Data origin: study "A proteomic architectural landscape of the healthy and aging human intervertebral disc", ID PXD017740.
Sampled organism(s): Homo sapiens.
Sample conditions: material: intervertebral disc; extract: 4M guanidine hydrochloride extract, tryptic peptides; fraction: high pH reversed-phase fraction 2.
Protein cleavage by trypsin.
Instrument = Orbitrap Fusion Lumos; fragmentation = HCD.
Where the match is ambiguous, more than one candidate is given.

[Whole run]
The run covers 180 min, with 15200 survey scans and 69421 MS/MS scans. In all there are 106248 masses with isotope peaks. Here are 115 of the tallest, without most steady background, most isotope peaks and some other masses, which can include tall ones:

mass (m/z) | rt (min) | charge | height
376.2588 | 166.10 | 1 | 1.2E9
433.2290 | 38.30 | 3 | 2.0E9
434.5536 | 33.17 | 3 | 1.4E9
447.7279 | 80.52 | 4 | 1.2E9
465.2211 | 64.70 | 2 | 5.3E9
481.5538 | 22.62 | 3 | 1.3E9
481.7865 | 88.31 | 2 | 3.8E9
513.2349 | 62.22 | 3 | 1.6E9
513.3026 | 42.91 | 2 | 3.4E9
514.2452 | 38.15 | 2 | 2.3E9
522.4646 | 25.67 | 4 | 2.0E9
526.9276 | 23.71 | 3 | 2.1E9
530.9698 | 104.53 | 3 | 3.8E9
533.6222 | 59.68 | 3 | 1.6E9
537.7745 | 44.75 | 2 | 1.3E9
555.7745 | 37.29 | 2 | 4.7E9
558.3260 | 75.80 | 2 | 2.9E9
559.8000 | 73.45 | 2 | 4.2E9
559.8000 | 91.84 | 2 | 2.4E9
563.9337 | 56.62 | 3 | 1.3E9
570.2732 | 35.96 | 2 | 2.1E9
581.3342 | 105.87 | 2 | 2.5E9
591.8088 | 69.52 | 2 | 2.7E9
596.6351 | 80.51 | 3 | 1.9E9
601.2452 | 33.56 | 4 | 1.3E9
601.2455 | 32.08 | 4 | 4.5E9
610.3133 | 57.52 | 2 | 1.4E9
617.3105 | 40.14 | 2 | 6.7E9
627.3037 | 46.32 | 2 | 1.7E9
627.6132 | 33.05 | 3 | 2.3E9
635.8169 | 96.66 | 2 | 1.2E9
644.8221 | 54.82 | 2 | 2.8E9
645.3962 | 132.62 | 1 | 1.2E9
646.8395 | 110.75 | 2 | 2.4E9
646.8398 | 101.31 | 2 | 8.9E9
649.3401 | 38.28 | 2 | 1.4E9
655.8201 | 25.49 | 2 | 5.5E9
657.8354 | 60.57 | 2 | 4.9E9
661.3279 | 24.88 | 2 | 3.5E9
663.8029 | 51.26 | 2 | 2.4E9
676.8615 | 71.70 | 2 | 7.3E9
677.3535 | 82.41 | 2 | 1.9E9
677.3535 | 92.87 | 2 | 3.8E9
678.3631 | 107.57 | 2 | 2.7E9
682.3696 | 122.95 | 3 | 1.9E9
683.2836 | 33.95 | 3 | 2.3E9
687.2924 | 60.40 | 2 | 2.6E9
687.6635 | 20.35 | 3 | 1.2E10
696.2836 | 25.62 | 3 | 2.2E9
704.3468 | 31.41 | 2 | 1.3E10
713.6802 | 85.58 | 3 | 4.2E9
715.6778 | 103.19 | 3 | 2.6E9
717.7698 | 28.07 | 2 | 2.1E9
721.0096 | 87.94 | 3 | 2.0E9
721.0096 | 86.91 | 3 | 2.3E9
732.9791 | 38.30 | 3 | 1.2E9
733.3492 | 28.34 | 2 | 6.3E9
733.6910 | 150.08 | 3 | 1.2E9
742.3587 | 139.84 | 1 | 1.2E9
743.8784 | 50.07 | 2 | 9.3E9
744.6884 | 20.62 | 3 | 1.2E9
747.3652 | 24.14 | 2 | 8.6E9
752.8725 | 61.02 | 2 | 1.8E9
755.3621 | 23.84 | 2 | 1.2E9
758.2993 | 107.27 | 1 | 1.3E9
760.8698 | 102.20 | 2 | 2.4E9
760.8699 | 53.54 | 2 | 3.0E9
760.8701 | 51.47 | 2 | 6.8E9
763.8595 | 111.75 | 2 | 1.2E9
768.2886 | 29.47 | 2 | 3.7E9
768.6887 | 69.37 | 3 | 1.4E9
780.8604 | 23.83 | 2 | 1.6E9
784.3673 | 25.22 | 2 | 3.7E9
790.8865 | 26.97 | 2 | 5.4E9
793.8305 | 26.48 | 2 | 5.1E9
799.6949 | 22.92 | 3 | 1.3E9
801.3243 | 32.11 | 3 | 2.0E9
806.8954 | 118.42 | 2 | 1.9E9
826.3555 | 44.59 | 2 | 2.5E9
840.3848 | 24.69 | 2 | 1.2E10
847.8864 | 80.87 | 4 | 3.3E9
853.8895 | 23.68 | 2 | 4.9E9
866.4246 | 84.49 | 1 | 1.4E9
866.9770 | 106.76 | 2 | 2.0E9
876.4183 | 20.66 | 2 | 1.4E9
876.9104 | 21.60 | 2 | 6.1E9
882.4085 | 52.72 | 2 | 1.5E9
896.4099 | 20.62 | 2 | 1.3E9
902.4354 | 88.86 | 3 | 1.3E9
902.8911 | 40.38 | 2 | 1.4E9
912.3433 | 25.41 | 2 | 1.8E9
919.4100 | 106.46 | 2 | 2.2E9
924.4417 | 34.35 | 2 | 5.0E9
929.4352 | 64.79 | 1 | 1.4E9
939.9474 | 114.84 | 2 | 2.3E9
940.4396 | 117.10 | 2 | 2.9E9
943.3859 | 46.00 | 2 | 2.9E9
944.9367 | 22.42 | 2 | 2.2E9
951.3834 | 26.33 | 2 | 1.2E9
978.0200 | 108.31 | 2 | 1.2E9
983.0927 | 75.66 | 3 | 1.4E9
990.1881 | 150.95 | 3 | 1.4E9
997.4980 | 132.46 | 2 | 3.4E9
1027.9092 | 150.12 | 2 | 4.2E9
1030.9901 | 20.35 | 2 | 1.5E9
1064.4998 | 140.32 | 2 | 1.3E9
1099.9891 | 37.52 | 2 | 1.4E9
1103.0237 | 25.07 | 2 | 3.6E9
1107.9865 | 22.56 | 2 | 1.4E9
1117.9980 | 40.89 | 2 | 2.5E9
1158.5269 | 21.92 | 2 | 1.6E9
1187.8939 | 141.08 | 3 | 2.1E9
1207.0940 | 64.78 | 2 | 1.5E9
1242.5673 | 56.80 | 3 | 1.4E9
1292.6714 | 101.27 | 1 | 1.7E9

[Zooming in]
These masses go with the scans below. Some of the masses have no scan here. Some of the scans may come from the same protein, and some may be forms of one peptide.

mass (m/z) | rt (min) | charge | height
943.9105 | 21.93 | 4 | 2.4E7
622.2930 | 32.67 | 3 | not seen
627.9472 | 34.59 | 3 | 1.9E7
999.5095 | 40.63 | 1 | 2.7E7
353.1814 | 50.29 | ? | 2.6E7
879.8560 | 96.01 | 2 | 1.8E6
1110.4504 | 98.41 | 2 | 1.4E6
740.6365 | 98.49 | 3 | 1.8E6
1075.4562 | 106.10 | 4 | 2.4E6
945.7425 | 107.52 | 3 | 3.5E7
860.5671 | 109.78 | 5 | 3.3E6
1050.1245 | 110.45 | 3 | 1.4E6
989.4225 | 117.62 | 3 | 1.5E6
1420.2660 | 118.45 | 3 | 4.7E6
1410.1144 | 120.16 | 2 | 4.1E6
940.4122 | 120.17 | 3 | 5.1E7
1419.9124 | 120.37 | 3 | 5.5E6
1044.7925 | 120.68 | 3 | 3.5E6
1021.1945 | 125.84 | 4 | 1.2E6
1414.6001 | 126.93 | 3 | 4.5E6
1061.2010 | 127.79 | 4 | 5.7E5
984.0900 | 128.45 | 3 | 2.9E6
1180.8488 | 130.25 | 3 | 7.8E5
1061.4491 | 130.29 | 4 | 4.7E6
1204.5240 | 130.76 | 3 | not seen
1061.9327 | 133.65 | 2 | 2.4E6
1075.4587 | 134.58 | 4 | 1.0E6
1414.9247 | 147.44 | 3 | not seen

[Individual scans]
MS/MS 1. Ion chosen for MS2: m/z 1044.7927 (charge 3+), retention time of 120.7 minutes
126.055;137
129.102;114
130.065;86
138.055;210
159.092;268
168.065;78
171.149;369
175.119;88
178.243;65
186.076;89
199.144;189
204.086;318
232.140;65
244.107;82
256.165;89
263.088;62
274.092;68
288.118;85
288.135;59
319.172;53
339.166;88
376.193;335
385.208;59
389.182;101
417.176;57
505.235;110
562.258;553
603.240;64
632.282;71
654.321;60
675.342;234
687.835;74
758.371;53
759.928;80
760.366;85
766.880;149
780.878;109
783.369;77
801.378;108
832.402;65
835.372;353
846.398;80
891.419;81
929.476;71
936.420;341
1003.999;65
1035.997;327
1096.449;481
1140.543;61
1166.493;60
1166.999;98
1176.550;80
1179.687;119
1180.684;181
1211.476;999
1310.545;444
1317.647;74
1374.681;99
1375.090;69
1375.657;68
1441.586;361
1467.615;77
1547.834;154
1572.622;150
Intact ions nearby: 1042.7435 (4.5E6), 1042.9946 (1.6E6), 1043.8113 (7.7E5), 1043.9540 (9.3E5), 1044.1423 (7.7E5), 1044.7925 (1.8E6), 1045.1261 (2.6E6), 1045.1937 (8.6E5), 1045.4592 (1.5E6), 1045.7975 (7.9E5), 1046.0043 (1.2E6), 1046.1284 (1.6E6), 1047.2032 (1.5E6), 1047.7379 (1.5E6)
Possible sequences:
1. VVGETWEKPYQGWMMVDC(cam)TC(cam)LGEGSGR: 99%
Fragment matches: 1211.476 (y11), 562.258 (y6), 1096.449 (y10), 1310.545 (y12), 171.149 (a2), 1441.586 (y13), 835.372 (y8), 936.420 (y9), 376.193 (y4), 159.092 (imm W), 675.342 (y7), 199.144 (b2), 1572.622 (y14), 505.235 (y5), 780.878 (b13++), 801.378 (b7), 389.182 (internal-PYQ), 1166.999 (y20++ isotope), 256.165 (b3), 175.119 (y1), 288.118 (internal-GET), 244.107 (internal-GW), 846.398 (b14++), 1467.615 (y25++), 783.369 (b7-H2O), 1317.647 (b11), 687.835 (b12++), 632.282 (internal-PYQGW), 929.476 (b8), 232.140 (y2), 263.088 (internal-MM), 654.321 (b6-H2O), 1166.493 (y20++), 385.208 (b4), 288.135 (internal-TW), 417.176 (internal-ETW), 319.172 (y3)

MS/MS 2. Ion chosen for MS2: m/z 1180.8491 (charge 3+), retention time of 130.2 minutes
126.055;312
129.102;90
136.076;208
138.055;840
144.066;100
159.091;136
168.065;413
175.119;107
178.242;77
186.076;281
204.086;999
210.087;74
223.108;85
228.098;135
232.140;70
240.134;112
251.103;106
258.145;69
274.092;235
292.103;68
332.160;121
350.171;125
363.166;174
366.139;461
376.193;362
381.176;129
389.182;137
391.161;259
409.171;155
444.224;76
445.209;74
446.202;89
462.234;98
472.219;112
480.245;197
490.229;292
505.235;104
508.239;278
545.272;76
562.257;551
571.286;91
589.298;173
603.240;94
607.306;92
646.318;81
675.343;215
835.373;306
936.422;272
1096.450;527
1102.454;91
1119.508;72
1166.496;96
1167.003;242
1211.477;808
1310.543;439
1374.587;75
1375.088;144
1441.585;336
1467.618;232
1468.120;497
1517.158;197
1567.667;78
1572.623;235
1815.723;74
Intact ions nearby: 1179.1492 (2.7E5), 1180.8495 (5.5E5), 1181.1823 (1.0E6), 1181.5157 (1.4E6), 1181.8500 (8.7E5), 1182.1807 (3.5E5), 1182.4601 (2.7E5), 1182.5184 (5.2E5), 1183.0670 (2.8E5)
Against scan 1, this peptide measures about 408.17 Da heavier. The peaks in common include that scan's y9, y10, y11, y12, y13, y14, y20++ and y25++. Moved by the same mass: scan 1's b2 to 607.306 (b6 here).
Possible sequences:
1. GTSYVVGETWEKPYQGWMMVDC(cam)TC(cam)LGEGSGR: 99%
Fragment matches: 1211.477 (y11), 562.257 (y6), 1096.450 (y10), 1468.120 (y25++ isotope), 1310.543 (y12), 376.193 (y4), 1441.585 (y13), 835.373 (y8), 490.229 (b5-H2O), 508.239 (b5), 936.422 (y9), 391.161 (b4-H2O), 1167.003 (y20++ isotope), 1572.623 (y14), 1467.618 (y25++), 675.343 (y7), 136.076 (imm Y), 480.245 (a5), 1517.158 (y26++), 589.298 (b6-H2O), 409.171 (b4), 1375.088 (y23++ isotope), 389.182 (internal-PYQ), 159.091 (imm W), 228.098 (b3-H2O), 381.176 (a4), 350.171 (internal-SYV), 332.160 (internal-SYV-H2O), 240.134 (internal-EK-H2O), 175.119 (y1), 251.103 (internal-SY), 505.235 (y5), 1166.496 (y20++), 607.306 (b6), 1102.454 (y19++), 446.202 (internal-PYQG), 223.108 (internal-SY-CO), 646.318 (b7-H2O), 545.272 (internal-TWEK), 444.224 (internal-WEK), 1374.587 (y23++), 1815.723 (y16), 232.140 (y2), 258.145 (internal-EK)

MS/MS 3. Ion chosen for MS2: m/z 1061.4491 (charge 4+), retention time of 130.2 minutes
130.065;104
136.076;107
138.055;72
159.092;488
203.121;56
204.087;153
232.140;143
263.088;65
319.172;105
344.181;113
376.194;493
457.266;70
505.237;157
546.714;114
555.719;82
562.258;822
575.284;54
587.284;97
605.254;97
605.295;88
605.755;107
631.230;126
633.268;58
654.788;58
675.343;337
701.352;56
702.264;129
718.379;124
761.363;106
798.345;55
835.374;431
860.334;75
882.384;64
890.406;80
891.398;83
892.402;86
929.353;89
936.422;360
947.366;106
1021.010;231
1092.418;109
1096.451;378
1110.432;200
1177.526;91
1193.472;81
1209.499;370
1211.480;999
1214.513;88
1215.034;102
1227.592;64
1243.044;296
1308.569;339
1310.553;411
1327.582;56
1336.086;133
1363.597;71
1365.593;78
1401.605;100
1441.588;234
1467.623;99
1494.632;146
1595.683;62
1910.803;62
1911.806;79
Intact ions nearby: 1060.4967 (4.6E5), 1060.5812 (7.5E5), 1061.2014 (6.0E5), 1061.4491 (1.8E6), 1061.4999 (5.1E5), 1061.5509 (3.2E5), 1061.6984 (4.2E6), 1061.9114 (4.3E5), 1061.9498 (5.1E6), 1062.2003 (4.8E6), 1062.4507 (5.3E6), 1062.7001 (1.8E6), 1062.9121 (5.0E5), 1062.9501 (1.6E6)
Relative to scan 2, the neutral mass is about 702.24 Da heavier. The peaks in common include scan 2's y6, y7, y8, y9, y10, y11, y12 and y13.
Possible sequences:
1. C(cam)FDHAAGTSYVVGETWEKPYQ(deam)GWMMVDC(cam)TC(cam)LGEGSGR: 85%
2. none of these: 15%
Fragment matches: 1211.480 (y11), 562.258 (y6), 376.194 (y4), 159.092 (imm W), 835.374 (y8), 1310.553 (y12), 1096.451 (y10), 1209.499 (b11), 936.422 (y9), 1308.569 (b12), 675.343 (y7), 1243.044 (b22++), 1441.588 (y13), 1110.432 (b10), 505.237 (y5), 1494.632 (b14), 232.140 (y2), 1336.086 (b23++), 702.264 (b6), 631.230 (b5), 546.714 (b10-H2O++), 1092.418 (b10-H2O), 136.076 (imm Y), 605.755 (b11++ isotope), 947.366 (b9), 319.172 (y3), 1401.605 (b24++), 605.254 (b11++), 929.353 (b9-H2O), 555.719 (b10++), 1193.472 (y11-H2O), 1911.806 (b17 isotope), 1365.593 (b13), 860.334 (b8), 263.088 (internal-MM), 882.384 (b16-H2O++), 1595.683 (b15), 1910.803 (b17), 654.788 (b12++), 633.268 (internal-PYQ(deam)GW), 798.345 (b15++)

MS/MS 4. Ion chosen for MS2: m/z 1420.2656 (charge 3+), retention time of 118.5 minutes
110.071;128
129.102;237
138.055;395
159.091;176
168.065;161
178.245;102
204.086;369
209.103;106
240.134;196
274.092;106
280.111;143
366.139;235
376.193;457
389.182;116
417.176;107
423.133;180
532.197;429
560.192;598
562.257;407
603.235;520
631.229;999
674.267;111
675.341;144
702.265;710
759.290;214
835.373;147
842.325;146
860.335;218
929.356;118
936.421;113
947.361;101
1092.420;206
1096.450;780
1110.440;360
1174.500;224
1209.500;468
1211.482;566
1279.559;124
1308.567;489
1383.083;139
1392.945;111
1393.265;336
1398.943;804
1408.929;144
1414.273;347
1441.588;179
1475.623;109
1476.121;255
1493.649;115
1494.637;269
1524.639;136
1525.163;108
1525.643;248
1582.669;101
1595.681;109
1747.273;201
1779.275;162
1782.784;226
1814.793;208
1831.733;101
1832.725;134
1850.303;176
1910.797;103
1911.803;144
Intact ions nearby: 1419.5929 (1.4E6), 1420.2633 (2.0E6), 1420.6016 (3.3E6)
Possible sequences:
1. C(cam)FDHAAGTSYVVGETWEKPYQ(deam)GWM(ox)MVDC(cam)TC(cam)LGEGSGR: 45%
2. C(cam)FDHAAGTSYVVGETWEKPYQGWM(ox)MVDC(cam)TC(cam)LGEGSGR as its M+1 isotope: 30%
3. none of these: 25%
A deamidated peptide is hard to tell from a heavier isotope of the unmodified one.
Fragment matches under the best match: 631.229 (b5), 1096.450 (y10), 702.265 (b6), 560.192 (b4), 1211.482 (y11), 603.235 (a5), 1308.567 (b12), 1209.500 (b11), 376.193 (y4), 532.197 (a4), 562.257 (y6), 1110.440 (b10), 1414.273 (p-H2O+++), 1494.637 (b14), 1476.121 (y25++), 1525.643 (y26++), 1782.784 (y32-CH4SO++), 860.335 (b8), 759.290 (b7), 1814.793 (y32++), 1092.420 (b10-H2O), 423.133 (b3), 1441.588 (y13), 1850.303 (y33++), 159.091 (imm W), 1779.275 (y31++), 835.373 (y8), 842.325 (b8-H2O), 675.341 (y7), 1911.803 (b17 isotope), 280.111 (a2), 1383.083 (y23++), 1524.639 (b26++), 1832.725 (y16 isotope), 110.071 (imm H), 1279.559 (y34+++), 929.356 (b9-H2O), 1493.649 (y26-CH4SO++), 936.421 (y9), 674.267 (a6), 1595.681 (b15), 417.176 (internal-ETW), 209.103 (internal-HA), 1910.797 (b17), 947.361 (b9), 1831.733 (y16)

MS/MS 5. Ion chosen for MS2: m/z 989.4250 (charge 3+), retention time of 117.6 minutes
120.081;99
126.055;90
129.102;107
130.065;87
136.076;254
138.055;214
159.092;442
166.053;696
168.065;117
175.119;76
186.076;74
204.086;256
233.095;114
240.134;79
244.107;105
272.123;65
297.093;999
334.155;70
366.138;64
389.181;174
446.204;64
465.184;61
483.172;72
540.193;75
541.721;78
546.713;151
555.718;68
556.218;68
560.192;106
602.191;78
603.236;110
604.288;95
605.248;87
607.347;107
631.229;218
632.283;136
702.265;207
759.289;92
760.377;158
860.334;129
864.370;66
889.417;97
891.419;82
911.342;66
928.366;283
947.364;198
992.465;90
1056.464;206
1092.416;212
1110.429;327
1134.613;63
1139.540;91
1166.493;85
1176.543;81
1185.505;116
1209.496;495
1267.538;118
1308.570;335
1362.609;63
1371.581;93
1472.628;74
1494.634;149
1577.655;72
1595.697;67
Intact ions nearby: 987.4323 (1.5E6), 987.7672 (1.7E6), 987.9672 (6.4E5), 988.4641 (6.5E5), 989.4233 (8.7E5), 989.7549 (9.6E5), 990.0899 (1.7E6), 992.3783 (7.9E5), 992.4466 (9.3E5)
Relative to scan 3, this peptide measures about 1276.51 Da lighter. Recurring here: scan 3's b8, b9, b10, b10++, b11, b11++, b12 and b14.
Possible sequences:
1. C(cam)FDHAAGTSYVVGETWEKPYQGWMM(ox): 95%
Fragment matches: 297.093 (y2), 166.053 (y1), 1209.496 (b11), 159.092 (imm W), 1308.570 (b12), 1110.429 (b10), 928.366 (y7), 136.076 (imm Y), 631.229 (b5), 1092.416 (b10-H2O), 702.265 (b6), 1056.464 (y8), 947.364 (b9), 389.181 (internal-PYQ), 546.713 (b10-H2O++), 1494.634 (b14), 632.283 (internal-PYQGW), 860.334 (b8), 1185.505 (y9), 233.095 (y2-CH4SO), 603.236 (a5), 560.192 (b4), 244.107 (internal-GW), 120.081 (imm F), 1371.581 (y10), 759.289 (b7), 992.465 (y8-CH4SO), 605.248 (b11++), 540.193 (y4), 1472.628 (y11), 483.172 (y3), 1577.655 (b15-H2O), 556.218 (b10++ isotope), 555.718 (b10++), 864.370 (y7-CH4SO), 911.342 (y7-NH3), 446.204 (internal-PYQG), 465.184 (b9-H2O++)

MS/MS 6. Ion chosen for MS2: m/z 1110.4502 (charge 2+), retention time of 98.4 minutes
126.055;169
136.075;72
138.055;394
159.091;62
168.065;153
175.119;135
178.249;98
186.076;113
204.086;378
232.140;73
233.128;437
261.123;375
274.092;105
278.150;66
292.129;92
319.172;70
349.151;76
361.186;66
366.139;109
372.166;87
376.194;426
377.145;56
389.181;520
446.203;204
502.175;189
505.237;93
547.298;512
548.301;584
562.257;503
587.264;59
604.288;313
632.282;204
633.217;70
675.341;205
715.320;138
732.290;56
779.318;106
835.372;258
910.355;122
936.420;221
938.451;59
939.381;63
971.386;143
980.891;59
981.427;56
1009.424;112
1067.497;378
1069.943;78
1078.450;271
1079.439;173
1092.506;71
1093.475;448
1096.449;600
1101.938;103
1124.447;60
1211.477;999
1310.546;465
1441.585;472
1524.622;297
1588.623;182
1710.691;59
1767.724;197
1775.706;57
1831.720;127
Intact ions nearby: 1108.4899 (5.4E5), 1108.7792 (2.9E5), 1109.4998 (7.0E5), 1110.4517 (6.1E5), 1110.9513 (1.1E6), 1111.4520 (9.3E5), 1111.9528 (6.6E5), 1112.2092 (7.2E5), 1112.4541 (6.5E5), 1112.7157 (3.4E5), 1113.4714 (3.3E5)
Relative to scan 1, the neutral mass is about 912.47 Da lighter. Recurring here: scan 1's y6, y7, y8, y9, y10, y11, y12 and y13.
Possible sequences:
1. PYQGWM(ox)MVDC(cam)TC(cam)LGEGSGR: 99%
Fragment matches: 1211.477 (y11), 1096.449 (y10), 389.181 (b3), 562.257 (y6), 1441.585 (y13), 1310.546 (y12), 233.128 (a2), 376.194 (y4), 261.123 (b2), 604.288 (a5), 1524.622 (y14-CH4SO), 1078.450 (p-CH4SO++), 835.372 (y8), 936.420 (y9), 675.341 (y7), 446.203 (b4), 632.282 (b5), 1767.724 (y16-CH4SO), 1588.623 (y14), 971.386 (y17-H2O++), 715.320 (b6-CH4SO), 175.119 (y1), 1831.720 (y16), 910.355 (b7), 1009.424 (b8), 779.318 (b6), 1101.938 (p-NH3++), 505.237 (y5), 292.129 (internal-YQ), 372.166 (internal-QGW), 349.151 (internal-YQG), 232.140 (y2), 136.075 (imm Y), 319.172 (y3), 361.186 (a3), 159.091 (imm W), 1124.447 (b9), 1710.691 (y15-CH4SO), 981.427 (a8)

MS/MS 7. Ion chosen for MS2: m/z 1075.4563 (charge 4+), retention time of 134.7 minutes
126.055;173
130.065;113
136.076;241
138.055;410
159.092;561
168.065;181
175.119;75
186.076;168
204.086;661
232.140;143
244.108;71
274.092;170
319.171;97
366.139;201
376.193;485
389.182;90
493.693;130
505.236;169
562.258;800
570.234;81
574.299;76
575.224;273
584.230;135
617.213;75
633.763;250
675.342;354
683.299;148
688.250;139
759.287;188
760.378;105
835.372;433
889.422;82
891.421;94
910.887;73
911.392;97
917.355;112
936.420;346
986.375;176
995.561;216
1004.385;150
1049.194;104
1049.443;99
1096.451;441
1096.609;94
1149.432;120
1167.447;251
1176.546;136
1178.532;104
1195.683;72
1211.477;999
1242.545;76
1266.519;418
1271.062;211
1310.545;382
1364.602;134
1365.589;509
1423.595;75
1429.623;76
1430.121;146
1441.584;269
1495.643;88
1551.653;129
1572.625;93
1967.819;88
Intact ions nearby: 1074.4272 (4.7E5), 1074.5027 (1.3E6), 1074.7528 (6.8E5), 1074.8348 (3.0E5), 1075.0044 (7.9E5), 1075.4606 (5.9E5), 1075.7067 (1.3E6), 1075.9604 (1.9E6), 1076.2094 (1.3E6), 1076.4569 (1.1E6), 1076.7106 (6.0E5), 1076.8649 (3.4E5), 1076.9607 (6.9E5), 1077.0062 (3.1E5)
Relative to scan 3, this peptide measures about 56.03 Da heavier. Recurring here: that scan's y6, y7, y8, y9, y10, y11, y12 and y13. Moved by the same mass, divided by the ion's charge: scan 3's b22++ to 1271.062, b24++ to 1429.623.
Possible sequences:
1. C(cam)FDH(cam)AAGTSYVVGETWEKPYQGWMMVDC(cam)TC(cam)LGEGSGR: 65%
2. C(cam)FD(cam)HAAGTSYVVGETWEKPYQGWMMVDC(cam)TC(cam)LGEGSGR: 5%
3. none of these: 30%
These differ only in where the modification sits.
Fragment matches under the best match: 1211.477 (y11), 562.258 (y6), 159.092 (imm W), 1365.589 (b12), 376.193 (y4), 1096.451 (y10), 835.372 (y8), 1266.519 (b11), 1310.545 (y12), 675.342 (y7), 936.420 (y9), 575.224 (b10-H2O++), 1441.584 (y13), 1167.447 (b10), 633.763 (b11++), 136.076 (imm Y), 1271.062 (b22++), 759.287 (b6), 986.375 (b9-H2O), 505.236 (y5), 1004.385 (b9), 683.299 (b12++), 1430.121 (b24++ isotope), 232.140 (y2), 688.250 (b5), 584.230 (b10++), 493.693 (b9-H2O++), 1551.653 (b14), 1149.432 (b10-H2O), 917.355 (b8), 911.392 (b16-H2O++ isotope), 319.171 (y3), 1572.625 (y14), 389.182 (internal-PYQ), 1967.819 (b17), 1429.623 (b24++), 1242.545 (b21++), 617.213 (b4), 175.119 (y1), 910.887 (b16-H2O++), 244.108 (internal-GW)

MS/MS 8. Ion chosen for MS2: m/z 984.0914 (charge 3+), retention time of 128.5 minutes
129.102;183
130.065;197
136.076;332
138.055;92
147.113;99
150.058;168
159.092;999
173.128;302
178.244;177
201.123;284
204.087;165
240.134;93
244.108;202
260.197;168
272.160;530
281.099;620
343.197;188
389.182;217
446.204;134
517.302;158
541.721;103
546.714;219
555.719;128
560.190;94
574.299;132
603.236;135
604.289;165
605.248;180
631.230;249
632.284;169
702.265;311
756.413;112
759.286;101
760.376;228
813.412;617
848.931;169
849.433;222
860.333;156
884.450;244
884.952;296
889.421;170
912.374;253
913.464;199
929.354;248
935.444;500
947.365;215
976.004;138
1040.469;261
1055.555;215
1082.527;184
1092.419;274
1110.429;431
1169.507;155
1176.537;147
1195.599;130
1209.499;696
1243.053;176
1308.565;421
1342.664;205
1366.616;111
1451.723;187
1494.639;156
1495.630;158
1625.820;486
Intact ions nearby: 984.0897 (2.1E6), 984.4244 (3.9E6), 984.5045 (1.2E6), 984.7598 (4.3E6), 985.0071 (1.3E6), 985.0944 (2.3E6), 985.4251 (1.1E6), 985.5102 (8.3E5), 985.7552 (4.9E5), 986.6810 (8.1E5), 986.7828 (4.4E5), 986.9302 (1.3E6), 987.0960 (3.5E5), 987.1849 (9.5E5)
Relative to scan 5, the neutral mass is about 16.00 Da lighter. Shared peaks include that scan's b8, b9, b10, b10++, b11, b11++, b12 and b14. Moved by the same mass: that scan's y1 to 150.058, y2 to 281.099, y7 to 912.374, y8 to 1040.469, y9 to 1169.507.
Possible sequences:
1. C(cam)FDHAAGTSYVVGETWEKPYQGWMM: 99%
Fragment matches: 159.092 (imm W), 1209.499 (b11), 281.099 (y2), 1110.429 (b10), 1308.565 (b12), 136.076 (imm Y), 702.265 (b6), 1092.419 (b10-H2O), 1040.469 (y8), 912.374 (y7), 631.230 (b5), 929.354 (b9-H2O), 546.714 (b10-H2O++), 389.182 (internal-PYQ), 947.365 (b9), 244.108 (internal-GW), 605.248 (b11++), 632.284 (internal-PYQGW), 150.058 (y1), 1495.630 (b14 isotope), 860.333 (b8), 1494.639 (b14), 1169.507 (y9), 603.236 (a5), 446.204 (internal-PYQG), 555.719 (b10++), 759.286 (b7), 560.190 (b4)

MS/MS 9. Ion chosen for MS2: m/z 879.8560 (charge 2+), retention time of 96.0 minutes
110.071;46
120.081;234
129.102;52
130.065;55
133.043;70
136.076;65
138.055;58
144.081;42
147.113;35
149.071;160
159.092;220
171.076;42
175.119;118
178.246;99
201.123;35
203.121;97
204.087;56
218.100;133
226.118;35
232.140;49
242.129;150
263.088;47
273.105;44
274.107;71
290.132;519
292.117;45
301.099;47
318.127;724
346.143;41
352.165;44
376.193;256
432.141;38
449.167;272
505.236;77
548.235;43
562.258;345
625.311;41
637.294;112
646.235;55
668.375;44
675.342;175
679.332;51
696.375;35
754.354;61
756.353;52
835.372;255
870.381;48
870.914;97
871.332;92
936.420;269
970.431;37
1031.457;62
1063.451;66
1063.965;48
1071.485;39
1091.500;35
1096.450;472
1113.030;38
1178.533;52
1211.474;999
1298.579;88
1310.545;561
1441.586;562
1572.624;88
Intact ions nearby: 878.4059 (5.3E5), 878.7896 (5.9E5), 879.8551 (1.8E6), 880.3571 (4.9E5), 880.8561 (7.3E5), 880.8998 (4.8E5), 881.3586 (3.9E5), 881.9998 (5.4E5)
Against scan 1, the neutral mass is about 1373.66 Da lighter. The peaks in common include that scan's y7, y8, y9, y10, y11, y12, y13 and y14.
Possible sequences:
1. WMMVDC(cam)TC(cam)LGEGSGR: 99%
Fragment matches: 1211.474 (y11), 318.127 (b2), 1441.586 (y13), 1310.545 (y12), 290.132 (a2), 1096.450 (y10), 562.258 (y6), 449.167 (b3), 936.420 (y9), 376.193 (y4), 835.372 (y8), 159.092 (imm W), 675.342 (y7), 175.119 (y1), 1572.624 (y14), 505.236 (y5), 133.043 (imm C(cam)), 232.140 (y2), 263.088 (internal-MM), 548.235 (b4), 346.143 (internal-MVD)

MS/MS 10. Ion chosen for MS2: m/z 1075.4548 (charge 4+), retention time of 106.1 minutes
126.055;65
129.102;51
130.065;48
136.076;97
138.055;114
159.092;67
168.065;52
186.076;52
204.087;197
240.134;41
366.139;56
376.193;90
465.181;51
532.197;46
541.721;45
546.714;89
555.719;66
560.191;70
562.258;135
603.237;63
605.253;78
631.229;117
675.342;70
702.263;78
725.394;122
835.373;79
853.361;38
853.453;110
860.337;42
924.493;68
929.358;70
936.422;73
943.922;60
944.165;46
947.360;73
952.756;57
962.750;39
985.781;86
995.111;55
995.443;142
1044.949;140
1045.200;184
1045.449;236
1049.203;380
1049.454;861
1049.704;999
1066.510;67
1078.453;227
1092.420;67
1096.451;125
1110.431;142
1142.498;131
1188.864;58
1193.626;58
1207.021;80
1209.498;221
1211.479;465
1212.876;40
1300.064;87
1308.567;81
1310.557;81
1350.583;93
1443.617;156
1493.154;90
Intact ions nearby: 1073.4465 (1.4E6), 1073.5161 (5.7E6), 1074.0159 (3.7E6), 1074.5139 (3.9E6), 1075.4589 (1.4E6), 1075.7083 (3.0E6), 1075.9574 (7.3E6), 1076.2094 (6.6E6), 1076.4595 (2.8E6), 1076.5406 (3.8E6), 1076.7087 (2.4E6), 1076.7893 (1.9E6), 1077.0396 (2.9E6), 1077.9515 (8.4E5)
Possible sequences: no reliable match

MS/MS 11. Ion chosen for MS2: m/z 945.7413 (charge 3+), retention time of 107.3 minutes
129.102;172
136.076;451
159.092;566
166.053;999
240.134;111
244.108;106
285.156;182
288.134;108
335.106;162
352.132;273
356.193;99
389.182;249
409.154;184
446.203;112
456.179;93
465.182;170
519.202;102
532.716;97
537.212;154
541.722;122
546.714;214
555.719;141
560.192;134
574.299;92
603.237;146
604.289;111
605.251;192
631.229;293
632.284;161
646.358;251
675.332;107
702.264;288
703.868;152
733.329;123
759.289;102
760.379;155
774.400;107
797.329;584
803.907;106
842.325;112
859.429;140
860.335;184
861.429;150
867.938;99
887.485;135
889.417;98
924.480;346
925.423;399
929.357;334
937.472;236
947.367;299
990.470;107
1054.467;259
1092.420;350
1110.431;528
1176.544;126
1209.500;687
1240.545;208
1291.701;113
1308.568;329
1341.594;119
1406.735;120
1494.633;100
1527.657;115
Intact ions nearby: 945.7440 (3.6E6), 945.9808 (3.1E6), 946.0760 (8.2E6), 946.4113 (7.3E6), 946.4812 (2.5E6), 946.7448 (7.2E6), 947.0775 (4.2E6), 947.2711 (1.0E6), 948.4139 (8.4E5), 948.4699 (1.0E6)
Against scan 5, the neutral mass is about 131.05 Da lighter. The peaks in common include that scan's b9, b10, b10++, b11, b11++, b12, b14 and y1. Shifted by that mass: that scan's y7 to 797.329 (y6 here), y8 to 925.423 (y7 here), y9 to 1054.467 (y8 here), y10 to 1240.545 (y9 here), y11 to 1341.594 (y10 here).
Possible sequences:
1. C(cam)FDHAAGTSYVVGETWEKPYQGWM(ox): 98%
Fragment matches: 166.053 (y1), 1209.500 (b11), 797.329 (y6), 159.092 (imm W), 1110.431 (b10), 136.076 (imm Y), 925.423 (y7), 1092.420 (b10-H2O), 929.357 (b9-H2O), 1308.568 (b12), 947.367 (b9), 631.229 (b5), 702.264 (b6), 352.132 (y2), 1054.467 (y8), 389.182 (internal-PYQ), 546.714 (b10-H2O++), 1240.545 (y9), 605.251 (b11++), 860.335 (b8), 409.154 (y3), 465.182 (b9-H2O++), 632.284 (internal-PYQGW), 537.212 (y4), 861.429 (y7-CH4SO), 603.237 (a5), 555.719 (b10++), 560.192 (b4), 1176.544 (y9-CH4SO), 733.329 (y6-CH4SO), 1341.594 (y10), 1527.657 (y12), 842.325 (b8-H2O), 446.203 (internal-PYQG), 288.134 (y2-CH4SO), 990.470 (y8-CH4SO), 244.108 (internal-GW), 759.289 (b7), 519.202 (y4-H2O), 1494.633 (b14)

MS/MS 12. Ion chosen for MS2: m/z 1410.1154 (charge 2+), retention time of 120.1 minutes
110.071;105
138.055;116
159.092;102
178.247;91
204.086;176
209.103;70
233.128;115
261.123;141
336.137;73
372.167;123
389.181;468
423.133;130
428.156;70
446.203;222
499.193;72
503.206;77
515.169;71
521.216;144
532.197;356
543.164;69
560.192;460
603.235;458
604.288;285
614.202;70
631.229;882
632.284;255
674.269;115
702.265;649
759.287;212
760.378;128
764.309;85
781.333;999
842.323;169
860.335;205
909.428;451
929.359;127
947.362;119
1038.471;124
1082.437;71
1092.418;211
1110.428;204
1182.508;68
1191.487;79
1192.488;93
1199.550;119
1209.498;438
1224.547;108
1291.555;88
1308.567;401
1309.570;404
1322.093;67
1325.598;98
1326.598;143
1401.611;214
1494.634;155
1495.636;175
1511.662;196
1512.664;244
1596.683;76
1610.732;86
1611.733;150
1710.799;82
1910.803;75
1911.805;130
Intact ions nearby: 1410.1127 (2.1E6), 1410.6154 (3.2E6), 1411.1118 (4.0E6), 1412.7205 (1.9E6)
Relative to scan 11, the neutral mass is about 15.99 Da lighter. Shared peaks include that scan's b6, b7, b8, b9, b10, b11, b12 and b14. Shifted by that mass: that scan's y2 to 336.137, y4 to 521.216, y6 to 781.333, y7 to 909.428, y8 to 1038.471.
Possible sequences:
1. C(cam)FDHAAGTSYVVGETWEKPYQGWM: 99%
Fragment matches: 781.333 (y6), 631.229 (b5), 702.265 (b6), 389.181 (internal-PYQ), 560.192 (b4), 603.235 (a5), 909.428 (y7), 1209.498 (b11), 1309.570 (b12 isotope), 1308.567 (b12), 532.197 (a4), 632.284 (internal-PYQGW), 1512.664 (y12 isotope), 446.203 (internal-PYQG), 1401.611 (p-NH3++), 759.287 (b7), 1092.418 (b10-H2O), 860.335 (b8), 1110.428 (b10), 1511.662 (y12), 1495.636 (b14 isotope), 842.323 (b8-H2O), 1494.634 (b14), 1611.733 (y13 isotope), 521.216 (y4), 1326.598 (y10 isotope), 261.123 (internal-PY), 423.133 (b3), 1911.805 (b17 isotope), 929.359 (b9-H2O), 1038.471 (y8), 372.167 (internal-QGW), 947.362 (b9), 674.269 (a6), 233.128 (internal-PY-CO), 1224.547 (y9), 110.071 (imm H), 159.092 (imm W), 1325.598 (y10), 1192.488 (b11-H2O isotope), 1610.732 (y13), 764.309 (y6-NH3), 1191.487 (b11-H2O), 503.206 (y4-H2O), 1910.803 (b17), 336.137 (y2), 1082.437 (a10), 209.103 (internal-HA)

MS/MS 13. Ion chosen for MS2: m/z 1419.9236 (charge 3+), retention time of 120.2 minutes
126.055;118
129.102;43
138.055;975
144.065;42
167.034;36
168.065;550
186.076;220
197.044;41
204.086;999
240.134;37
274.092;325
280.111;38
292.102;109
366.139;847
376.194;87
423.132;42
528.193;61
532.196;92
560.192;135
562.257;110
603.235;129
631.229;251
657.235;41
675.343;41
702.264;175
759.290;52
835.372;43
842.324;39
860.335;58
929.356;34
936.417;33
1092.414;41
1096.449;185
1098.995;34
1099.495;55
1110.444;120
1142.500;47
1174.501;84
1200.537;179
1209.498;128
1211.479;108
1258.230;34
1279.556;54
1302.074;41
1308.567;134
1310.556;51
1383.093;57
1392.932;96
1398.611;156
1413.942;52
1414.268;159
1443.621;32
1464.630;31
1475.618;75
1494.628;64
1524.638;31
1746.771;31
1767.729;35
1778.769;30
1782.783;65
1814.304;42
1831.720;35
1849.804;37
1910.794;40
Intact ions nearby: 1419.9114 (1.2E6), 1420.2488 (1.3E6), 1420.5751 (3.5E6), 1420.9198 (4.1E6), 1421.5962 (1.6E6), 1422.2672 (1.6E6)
Possible sequences:
1. C(cam)FDHAAGTSYVVGETWEKPYQGWMM(ox)VDC(cam)TC(cam)LGEGSGR: 50%
2. C(cam)FDHAAGTSYVVGETWEKPYQGWM(ox)MVDC(cam)TC(cam)LGEGSGR: 40%
These differ only in where the modification sits.
Fragment matches under the best match: 631.229 (b5), 1096.449 (y10), 702.264 (b6), 1414.268 (p-NH3+++), 560.192 (b4), 1308.567 (b12), 603.235 (a5), 1209.498 (b11), 562.257 (y6), 1211.479 (y11), 532.196 (a4), 376.194 (y4), 1174.501 (y20++), 1475.618 (y25++), 1494.628 (b14), 860.335 (b8), 1413.942 (p-H2O+++), 759.290 (b7), 1310.556 (y12), 1142.500 (y20-CH4SO++), 835.372 (y8), 423.132 (b3), 1092.414 (b10-H2O), 675.343 (y7), 1910.794 (b17), 842.324 (b8-H2O), 280.111 (a2), 1849.804 (y33++), 1767.729 (y16-CH4SO), 1831.720 (y16), 929.356 (b9-H2O), 936.417 (y9), 1443.621 (y25-CH4SO++), 1746.771 (y31-CH4SO++), 1778.769 (y31++)

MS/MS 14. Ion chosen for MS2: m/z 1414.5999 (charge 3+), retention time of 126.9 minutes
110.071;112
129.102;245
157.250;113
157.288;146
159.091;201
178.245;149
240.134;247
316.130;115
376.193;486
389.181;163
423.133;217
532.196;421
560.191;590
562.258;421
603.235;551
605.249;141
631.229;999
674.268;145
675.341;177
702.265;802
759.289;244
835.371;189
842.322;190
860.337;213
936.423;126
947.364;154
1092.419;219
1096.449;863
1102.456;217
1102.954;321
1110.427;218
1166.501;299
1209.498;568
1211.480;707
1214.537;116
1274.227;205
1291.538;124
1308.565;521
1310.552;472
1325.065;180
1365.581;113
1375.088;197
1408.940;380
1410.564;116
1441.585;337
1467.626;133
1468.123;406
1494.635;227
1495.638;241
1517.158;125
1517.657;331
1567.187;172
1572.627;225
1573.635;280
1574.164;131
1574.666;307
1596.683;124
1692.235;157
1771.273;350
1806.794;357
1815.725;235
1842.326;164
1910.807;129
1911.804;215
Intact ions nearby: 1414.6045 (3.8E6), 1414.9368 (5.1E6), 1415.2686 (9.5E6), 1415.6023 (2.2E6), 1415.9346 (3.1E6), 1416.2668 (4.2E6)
Against scan 3, this peptide measures about 0.99 Da lighter. Recurring here: scan 3's y6, y7, y8, y9, y10, y11, y12 and y13.
Possible sequences:
1. C(cam)FDHAAGTSYVVGETWEKPYQGWMMVDC(cam)TC(cam)LGEGSGR: 99%
Fragment matches: 631.229 (b5), 1096.449 (y10), 702.265 (b6), 1211.480 (y11), 560.191 (b4), 1209.498 (b11), 603.235 (a5), 1308.565 (b12), 376.193 (y4), 1310.552 (y12), 532.196 (a4), 562.258 (y6), 1468.123 (y25++ isotope), 1441.585 (y13), 1517.657 (y26++ isotope), 1102.954 (y19++ isotope), 1166.501 (y20++), 1573.635 (y14 isotope), 759.289 (b7), 1495.638 (b14 isotope), 1815.725 (y16), 1494.635 (b14), 1572.627 (y14), 1092.419 (b10-H2O), 1110.427 (b10), 1102.456 (y19++), 423.133 (b3), 1911.804 (b17 isotope), 860.337 (b8), 159.091 (imm W), 842.322 (b8-H2O), 835.371 (y8), 675.341 (y7), 389.181 (internal-PYQ), 947.364 (b9), 674.268 (a6), 605.249 (b11++), 1467.626 (y25++), 1910.807 (b17), 936.423 (y9), 1517.158 (y26++), 316.130 (internal-WE), 1365.581 (b13), 110.071 (imm H)

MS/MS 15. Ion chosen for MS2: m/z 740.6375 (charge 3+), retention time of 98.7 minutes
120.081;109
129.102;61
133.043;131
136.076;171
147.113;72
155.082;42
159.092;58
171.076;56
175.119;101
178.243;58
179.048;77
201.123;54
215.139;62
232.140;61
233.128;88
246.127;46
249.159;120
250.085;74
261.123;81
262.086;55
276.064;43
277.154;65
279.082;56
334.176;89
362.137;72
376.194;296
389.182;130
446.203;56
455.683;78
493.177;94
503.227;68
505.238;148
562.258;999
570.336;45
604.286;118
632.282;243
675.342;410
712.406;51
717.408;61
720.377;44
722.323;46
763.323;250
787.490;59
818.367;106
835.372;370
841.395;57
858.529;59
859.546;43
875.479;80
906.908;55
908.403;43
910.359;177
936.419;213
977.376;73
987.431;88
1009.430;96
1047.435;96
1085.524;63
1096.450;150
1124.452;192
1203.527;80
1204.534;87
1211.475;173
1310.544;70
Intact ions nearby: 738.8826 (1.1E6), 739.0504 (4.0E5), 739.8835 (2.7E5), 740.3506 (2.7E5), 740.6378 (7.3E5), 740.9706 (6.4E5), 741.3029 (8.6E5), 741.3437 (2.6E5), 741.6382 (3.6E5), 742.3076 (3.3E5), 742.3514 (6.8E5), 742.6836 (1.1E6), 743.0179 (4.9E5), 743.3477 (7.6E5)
Same neutral mass as scan 6, in a different charge state and at about the same time. A modification may sit on another residue here, which would move the fragments between the two sites. The peaks in common include that scan's y5, y6, y7, y8, y9, y10, y11 and y12.
Possible sequences:
1. PYQGWMM(ox)VDC(cam)TC(cam)LGEGSGR: 98%
Fragment matches: 562.258 (y6), 675.342 (y7), 835.372 (y8), 376.194 (y4), 763.323 (b6), 632.282 (b5), 936.419 (y9), 1124.452 (b9), 910.359 (b7), 1211.475 (y11), 136.076 (imm Y), 1096.450 (y10), 505.238 (y5), 133.043 (imm C(cam)), 389.182 (b3), 604.286 (a5), 175.119 (y1), 1009.430 (b8), 493.177 (internal-MM(ox)VD), 233.128 (a2), 261.123 (b2), 362.137 (internal-M(ox)VD), 1310.544 (y12), 232.140 (y2), 159.092 (imm W), 446.203 (b4), 279.082 (internal-MM(ox)), 262.086 (internal-C(cam)T), 276.064 (internal-DC(cam))

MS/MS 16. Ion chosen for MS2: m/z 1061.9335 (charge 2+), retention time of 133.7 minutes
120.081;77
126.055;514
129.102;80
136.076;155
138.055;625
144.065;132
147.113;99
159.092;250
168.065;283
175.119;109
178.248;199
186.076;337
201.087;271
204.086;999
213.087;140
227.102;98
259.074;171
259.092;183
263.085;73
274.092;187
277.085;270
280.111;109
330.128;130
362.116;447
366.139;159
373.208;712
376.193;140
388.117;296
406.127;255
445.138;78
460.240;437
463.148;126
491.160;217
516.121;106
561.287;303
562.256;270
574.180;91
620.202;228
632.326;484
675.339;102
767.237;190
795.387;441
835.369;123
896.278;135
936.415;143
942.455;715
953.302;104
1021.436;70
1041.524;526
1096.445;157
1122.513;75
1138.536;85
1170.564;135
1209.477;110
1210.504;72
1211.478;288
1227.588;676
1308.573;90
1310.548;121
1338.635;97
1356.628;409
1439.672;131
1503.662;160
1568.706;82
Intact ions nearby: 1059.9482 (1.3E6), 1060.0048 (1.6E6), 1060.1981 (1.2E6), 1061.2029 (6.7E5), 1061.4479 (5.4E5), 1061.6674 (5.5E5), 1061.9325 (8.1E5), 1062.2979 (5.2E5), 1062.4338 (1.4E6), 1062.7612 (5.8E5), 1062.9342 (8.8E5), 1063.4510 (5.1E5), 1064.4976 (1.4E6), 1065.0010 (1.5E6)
Compared with scan 6, the neutral mass is about 97.03 Da lighter. Shared peaks include that scan's y4, y6, y7, y8, y9, y10, y11 and y12.
Possible sequences:
1. YQGWMM(ox)VDC(cam)TC(cam)LGEGSGR: 65%
2. YQGWM(ox)MVDC(cam)TC(cam)LGEGSGR: 25%
These differ only in where the modification sits.
Fragment matches under the best match: 1211.478 (y11), 562.256 (y6), 159.092 (imm W), 1096.445 (y10), 136.076 (imm Y), 936.415 (y9), 376.193 (y4), 835.369 (y8), 1310.548 (y12), 175.119 (y1), 675.339 (y7)

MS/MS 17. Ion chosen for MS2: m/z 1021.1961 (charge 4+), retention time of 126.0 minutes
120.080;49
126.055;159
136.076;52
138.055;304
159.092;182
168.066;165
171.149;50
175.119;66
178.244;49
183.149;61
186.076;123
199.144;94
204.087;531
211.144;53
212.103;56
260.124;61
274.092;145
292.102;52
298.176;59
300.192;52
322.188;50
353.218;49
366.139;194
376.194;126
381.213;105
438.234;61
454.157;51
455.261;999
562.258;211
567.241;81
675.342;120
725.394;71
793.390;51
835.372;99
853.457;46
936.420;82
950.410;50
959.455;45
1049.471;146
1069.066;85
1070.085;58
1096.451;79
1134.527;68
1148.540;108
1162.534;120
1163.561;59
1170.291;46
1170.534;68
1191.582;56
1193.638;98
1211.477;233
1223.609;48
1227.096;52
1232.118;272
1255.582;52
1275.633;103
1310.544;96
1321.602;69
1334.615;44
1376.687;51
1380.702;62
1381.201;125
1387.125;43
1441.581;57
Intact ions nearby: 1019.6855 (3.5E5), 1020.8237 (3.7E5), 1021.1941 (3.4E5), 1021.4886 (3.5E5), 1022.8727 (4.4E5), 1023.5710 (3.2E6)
Relative to scan 14, this peptide measures about 160.02 Da lighter. The peaks in common include that scan's y6, y7, y8, y9, y10, y11, y12 and y13. Moved by the same mass: that scan's b11 to 1049.471 (b10 here), b12 to 1148.540 (b11 here).
Possible sequences:
1. FDHAAGTSYVVGETWEKPYQGWMMVDC(cam)TC(cam)LGEGSGR: 90%
Fragment matches: 1211.477 (y11), 562.258 (y6), 159.092 (imm W), 1049.471 (b10), 376.194 (y4), 1162.534 (b21++), 675.342 (y7), 1148.540 (b11), 835.372 (y8), 1310.544 (y12), 936.420 (y9), 1096.451 (y10), 175.119 (y1), 1441.581 (y13), 1255.582 (b22++), 136.076 (imm Y), 120.080 (imm F)

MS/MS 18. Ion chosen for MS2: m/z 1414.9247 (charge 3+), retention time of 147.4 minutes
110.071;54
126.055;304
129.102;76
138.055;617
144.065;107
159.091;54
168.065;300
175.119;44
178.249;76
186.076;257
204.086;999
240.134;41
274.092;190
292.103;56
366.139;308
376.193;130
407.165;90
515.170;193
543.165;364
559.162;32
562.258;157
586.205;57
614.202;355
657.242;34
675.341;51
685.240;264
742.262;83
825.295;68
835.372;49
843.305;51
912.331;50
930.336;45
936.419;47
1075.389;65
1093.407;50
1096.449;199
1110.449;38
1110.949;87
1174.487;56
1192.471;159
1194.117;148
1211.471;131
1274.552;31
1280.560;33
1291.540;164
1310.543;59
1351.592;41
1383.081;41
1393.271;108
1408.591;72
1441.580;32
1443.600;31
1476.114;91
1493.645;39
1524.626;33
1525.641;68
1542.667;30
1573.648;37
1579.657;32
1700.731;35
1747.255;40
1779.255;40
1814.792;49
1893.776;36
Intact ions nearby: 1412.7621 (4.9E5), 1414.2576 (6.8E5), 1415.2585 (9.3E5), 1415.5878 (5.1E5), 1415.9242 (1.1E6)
Possible sequences:
1. C(cam)FDHAAGTSYVVGETWEKPYQ(deam)GWMMVDC(cam)TC(cam)LGEGSGR: 40%
2. C(cam)FDHAAGTSYVVGETWEKPYQGWMMVDC(cam)TC(cam)LGEGSGR as its M+1 isotope: 10%
3. none of these: 50%
A deamidated peptide is hard to tell from a heavier isotope of the unmodified one.
Fragment matches under the best match: 1096.449 (y10), 562.258 (y6), 1211.471 (y11), 376.193 (y4), 1310.543 (y12), 110.071 (imm H), 159.091 (imm W), 675.341 (y7), 835.372 (y8), 936.419 (y9), 175.119 (y1), 1441.580 (y13)

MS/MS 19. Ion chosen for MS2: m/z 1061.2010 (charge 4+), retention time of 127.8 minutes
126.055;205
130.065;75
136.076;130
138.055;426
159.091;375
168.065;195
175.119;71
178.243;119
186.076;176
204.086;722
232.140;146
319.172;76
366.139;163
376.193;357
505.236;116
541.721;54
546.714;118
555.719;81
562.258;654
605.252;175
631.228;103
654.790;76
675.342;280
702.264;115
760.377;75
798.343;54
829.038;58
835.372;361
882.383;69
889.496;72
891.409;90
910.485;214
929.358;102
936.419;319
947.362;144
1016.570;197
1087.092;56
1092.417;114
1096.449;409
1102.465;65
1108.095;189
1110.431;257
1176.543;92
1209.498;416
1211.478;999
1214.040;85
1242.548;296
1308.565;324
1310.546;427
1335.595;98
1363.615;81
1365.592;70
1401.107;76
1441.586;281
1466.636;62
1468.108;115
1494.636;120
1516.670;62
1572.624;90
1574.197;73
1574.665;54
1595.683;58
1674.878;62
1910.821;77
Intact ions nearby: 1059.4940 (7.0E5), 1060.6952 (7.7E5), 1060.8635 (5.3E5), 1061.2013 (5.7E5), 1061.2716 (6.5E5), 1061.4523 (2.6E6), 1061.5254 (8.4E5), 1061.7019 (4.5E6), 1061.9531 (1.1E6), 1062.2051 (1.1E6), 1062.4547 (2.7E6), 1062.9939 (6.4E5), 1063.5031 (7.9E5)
The same neutral mass as scan 14, in a different charge state. Recurring here: that scan's y7, y8, y9, y10, y11, y12, y13 and y14.
Possible sequences:
1. C(cam)FDHAAGTSYVVGETWEKPYQGWMMVDC(cam)TC(cam)LGEGSGR: 99%
Fragment matches: 1211.478 (y11), 562.258 (y6), 1310.546 (y12), 1209.498 (b11), 1096.449 (y10), 159.091 (imm W), 835.372 (y8), 376.193 (y4), 1308.565 (b12), 936.419 (y9), 1242.548 (b22++), 1441.586 (y13), 675.342 (y7), 1110.431 (b10), 605.252 (b11++), 232.140 (y2), 947.362 (b9), 136.076 (imm Y), 1494.636 (b14), 546.714 (b10-H2O++), 505.236 (y5), 702.264 (b6), 1092.417 (b10-H2O), 631.228 (b5), 929.358 (b9-H2O), 1335.595 (b23++), 1572.624 (y14), 1214.040 (b21++), 555.719 (b10++), 319.172 (y3), 654.790 (b12++), 1401.107 (b24++), 175.119 (y1), 1365.592 (b13), 882.383 (b16-H2O++), 1466.636 (b25++), 1595.683 (b15), 798.343 (b15++)

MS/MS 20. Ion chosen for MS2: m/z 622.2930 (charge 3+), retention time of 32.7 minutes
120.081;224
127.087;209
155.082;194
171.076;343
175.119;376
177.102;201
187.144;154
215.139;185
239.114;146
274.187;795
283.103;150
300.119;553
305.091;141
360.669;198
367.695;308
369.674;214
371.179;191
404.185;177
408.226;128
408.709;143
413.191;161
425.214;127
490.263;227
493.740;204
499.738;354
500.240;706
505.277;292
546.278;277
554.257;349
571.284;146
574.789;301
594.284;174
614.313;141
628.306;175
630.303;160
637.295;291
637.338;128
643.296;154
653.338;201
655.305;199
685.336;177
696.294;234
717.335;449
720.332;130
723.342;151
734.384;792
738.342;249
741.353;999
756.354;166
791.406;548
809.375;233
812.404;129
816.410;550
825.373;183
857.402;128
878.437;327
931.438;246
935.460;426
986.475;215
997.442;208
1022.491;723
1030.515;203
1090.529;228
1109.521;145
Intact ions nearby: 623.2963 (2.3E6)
Possible sequences:
1. HTSVQ(deam)TTSSGSGPFTDVR: 99%
Fragment matches: 274.187 (y2), 734.384 (y6), 1022.491 (y10), 791.406 (y7), 935.460 (y9), 175.119 (y1), 554.257 (b5), 878.437 (y8), 367.695 (y6++), 637.295 (b6-H2O), 738.342 (b7-H2O), 490.263 (y4), 120.081 (imm F), 369.674 (b7-H2O++), 127.087 (internal-GP-CO), 655.305 (b6), 155.082 (internal-GP), 825.373 (b8-H2O), 756.354 (b7), 413.191 (b8-H2O++), 239.114 (b2), 1109.521 (y11), 425.214 (b4)

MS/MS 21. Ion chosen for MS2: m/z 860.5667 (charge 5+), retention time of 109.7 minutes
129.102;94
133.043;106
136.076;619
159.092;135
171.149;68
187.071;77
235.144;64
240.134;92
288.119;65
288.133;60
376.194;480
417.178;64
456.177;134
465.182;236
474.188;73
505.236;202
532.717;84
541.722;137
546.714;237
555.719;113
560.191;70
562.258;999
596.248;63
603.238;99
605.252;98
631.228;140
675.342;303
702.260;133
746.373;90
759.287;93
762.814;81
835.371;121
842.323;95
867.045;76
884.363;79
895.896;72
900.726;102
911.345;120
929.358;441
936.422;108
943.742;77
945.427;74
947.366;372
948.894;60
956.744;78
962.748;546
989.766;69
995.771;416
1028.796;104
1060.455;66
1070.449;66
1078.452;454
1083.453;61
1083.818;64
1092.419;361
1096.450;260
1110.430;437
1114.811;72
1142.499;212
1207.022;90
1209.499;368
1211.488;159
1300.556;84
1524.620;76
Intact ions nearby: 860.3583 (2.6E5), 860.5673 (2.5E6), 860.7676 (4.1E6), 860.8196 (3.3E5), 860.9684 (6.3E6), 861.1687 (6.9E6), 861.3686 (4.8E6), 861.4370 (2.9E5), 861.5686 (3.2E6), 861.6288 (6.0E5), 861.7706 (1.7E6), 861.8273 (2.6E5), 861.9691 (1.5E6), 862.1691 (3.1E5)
Possible sequences: not identified

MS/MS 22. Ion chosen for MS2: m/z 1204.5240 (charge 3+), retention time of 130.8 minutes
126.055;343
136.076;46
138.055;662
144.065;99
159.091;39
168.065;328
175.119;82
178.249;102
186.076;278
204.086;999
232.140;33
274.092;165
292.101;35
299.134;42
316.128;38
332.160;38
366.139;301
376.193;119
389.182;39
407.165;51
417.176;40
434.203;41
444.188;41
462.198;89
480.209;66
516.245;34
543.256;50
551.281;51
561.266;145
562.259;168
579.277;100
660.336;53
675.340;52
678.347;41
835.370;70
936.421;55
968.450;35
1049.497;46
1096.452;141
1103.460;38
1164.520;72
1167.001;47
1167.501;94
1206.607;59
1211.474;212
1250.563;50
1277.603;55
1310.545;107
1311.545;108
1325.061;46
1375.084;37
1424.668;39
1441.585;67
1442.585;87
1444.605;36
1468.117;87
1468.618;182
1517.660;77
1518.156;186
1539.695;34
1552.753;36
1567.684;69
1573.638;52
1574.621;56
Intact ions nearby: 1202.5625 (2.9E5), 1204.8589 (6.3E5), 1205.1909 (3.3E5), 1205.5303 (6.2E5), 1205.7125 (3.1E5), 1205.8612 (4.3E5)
Compared with scan 2, this peptide measures about 71.02 Da heavier. The peaks in common include scan 2's y6, y7, y8, y9, y10, y11, y12 and y13. Shifted by that mass: scan 2's b5 to 579.277 (b6 here).
Possible sequences:
1. AGTSYVVGETWEKPYQGWMMVDC(cam)TC(cam)LGEGSGR: 90%
Fragment matches: 1211.474 (y11), 562.259 (y6), 561.266 (b6-H2O), 1096.452 (y10), 376.193 (y4), 1311.545 (y12 isotope), 1310.545 (y12), 579.277 (b6), 462.198 (b5-H2O), 1442.585 (y13 isotope), 175.119 (y1), 835.370 (y8), 1441.585 (y13), 480.209 (b5), 936.421 (y9), 660.336 (b7-H2O), 675.340 (y7), 551.281 (a6), 136.076 (imm Y), 299.134 (b4-H2O), 678.347 (b7), 417.176 (internal-ETW), 389.182 (internal-PYQ), 159.091 (imm W), 232.140 (y2)

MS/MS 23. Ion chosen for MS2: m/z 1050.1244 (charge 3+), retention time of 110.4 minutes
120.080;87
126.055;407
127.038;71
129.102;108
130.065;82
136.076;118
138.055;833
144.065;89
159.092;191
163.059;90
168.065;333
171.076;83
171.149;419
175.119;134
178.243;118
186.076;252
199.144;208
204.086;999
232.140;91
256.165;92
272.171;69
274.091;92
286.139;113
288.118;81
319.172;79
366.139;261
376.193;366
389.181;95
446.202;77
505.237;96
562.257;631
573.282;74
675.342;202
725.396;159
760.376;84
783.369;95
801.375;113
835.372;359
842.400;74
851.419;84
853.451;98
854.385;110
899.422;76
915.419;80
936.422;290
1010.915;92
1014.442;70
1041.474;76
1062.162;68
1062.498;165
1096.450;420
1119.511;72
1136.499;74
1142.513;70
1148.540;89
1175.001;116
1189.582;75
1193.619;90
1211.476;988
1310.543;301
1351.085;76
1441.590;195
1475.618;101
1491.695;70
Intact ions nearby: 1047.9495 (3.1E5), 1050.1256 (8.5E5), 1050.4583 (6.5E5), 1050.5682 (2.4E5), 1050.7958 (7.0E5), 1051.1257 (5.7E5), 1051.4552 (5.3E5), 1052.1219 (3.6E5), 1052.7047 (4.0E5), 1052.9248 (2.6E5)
Compared with scan 1, this peptide measures about 16.00 Da heavier. Shared peaks include that scan's y6, y7, y8, y9, y10, y11, y12 and y13. Moved by the same mass, divided by the ion's charge: that scan's y25++ to 1475.618.
Possible sequences:
1. VVGETWEKPYQGWM(ox)MVDC(cam)TC(cam)LGEGSGR: 90%
2. VVGETWEKPYQGW(ox)MMVDC(cam)TC(cam)LGEGSGR: 5%
These differ only in where the modification sits.
Fragment matches under the best match: 1211.476 (y11), 562.257 (y6), 1096.450 (y10), 171.149 (a2), 376.193 (y4), 835.372 (y8), 1310.543 (y12), 936.422 (y9), 199.144 (b2), 675.342 (y7), 1441.590 (y13), 159.092 (imm W), 175.119 (y1), 136.076 (imm Y), 286.139 (internal-VGE), 801.375 (b7), 1475.618 (y25++), 505.237 (y5), 783.369 (b7-H2O), 389.181 (internal-PYQ), 256.165 (b3), 232.140 (y2), 288.118 (internal-GET), 319.172 (y3), 446.202 (internal-PYQG), 1189.582 (b10)

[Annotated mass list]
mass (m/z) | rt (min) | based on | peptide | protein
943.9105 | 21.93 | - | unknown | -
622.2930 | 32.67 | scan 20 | HTSVQ(deam)TTSSGSGPFTDVR | FN1
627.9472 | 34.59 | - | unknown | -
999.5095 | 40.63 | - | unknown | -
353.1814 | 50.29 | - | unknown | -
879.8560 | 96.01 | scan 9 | WMMVDC(cam)TC(cam)LGEGSGR | FN1
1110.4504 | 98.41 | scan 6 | PYQGWM(ox)MVDC(cam)TC(cam)LGEGSGR | FN1
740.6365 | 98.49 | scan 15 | PYQGWMM(ox)VDC(cam)TC(cam)LGEGSGR | FN1
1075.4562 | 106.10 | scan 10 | unknown | -
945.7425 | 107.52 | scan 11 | C(cam)FDHAAGTSYVVGETWEKPYQGWM(ox) | FN1
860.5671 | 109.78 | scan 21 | unknown | -
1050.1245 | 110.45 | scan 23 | VVGETWEKPYQGWM(ox)MVDC(cam)TC(cam)LGEGSGR (site uncertain) | FN1
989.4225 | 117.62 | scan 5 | C(cam)FDHAAGTSYVVGETWEKPYQGWMM(ox) | FN1
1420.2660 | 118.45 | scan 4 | C(cam)FDHAAGTSYVVGETWEKPYQ(deam)GWM(ox)MVDC(cam)TC(cam)LGEGSGR (only a guess) | FN1, if the peptide is right
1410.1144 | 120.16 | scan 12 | C(cam)FDHAAGTSYVVGETWEKPYQGWM | FN1
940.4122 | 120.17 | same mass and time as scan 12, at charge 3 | C(cam)FDHAAGTSYVVGETWEKPYQGWM | FN1
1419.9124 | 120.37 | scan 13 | C(cam)FDHAAGTSYVVGETWEKPYQGWMM(ox)VDC(cam)TC(cam)LGEGSGR (site uncertain) | FN1
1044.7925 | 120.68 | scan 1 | VVGETWEKPYQGWMMVDC(cam)TC(cam)LGEGSGR | FN1
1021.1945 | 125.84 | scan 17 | FDHAAGTSYVVGETWEKPYQGWMMVDC(cam)TC(cam)LGEGSGR | FN1
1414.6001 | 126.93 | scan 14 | C(cam)FDHAAGTSYVVGETWEKPYQGWMMVDC(cam)TC(cam)LGEGSGR | FN1
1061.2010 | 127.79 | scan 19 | C(cam)FDHAAGTSYVVGETWEKPYQGWMMVDC(cam)TC(cam)LGEGSGR | FN1
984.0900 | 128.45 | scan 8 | C(cam)FDHAAGTSYVVGETWEKPYQGWMM | FN1
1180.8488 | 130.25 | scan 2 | GTSYVVGETWEKPYQGWMMVDC(cam)TC(cam)LGEGSGR | FN1
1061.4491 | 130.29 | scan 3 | C(cam)FDHAAGTSYVVGETWEKPYQ(deam)GWMMVDC(cam)TC(cam)LGEGSGR | FN1
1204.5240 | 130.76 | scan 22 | AGTSYVVGETWEKPYQGWMMVDC(cam)TC(cam)LGEGSGR | FN1
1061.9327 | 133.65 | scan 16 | YQGWMM(ox)VDC(cam)TC(cam)LGEGSGR (site uncertain) | FN1
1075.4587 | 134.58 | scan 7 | C(cam)FDH(cam)AAGTSYVVGETWEKPYQGWMMVDC(cam)TC(cam)LGEGSGR (uncertain) | FN1, if the peptide is right
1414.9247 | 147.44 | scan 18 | C(cam)FDHAAGTSYVVGETWEKPYQ(deam)GWMMVDC(cam)TC(cam)LGEGSGR (only a guess) | FN1, if the peptide is right

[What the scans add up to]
- Scans 1, 2, 3, 5, 6, 8, 9, 11, 12, 13, 14, 15, 16, 17, 19, 20, 22 and 23: 11 peptides of Fibronectin (FN1, P02751). These scans cover residues 186-222 and 273-290 of its 2477 residues. Scans 4, 7 and 18 may belong here too.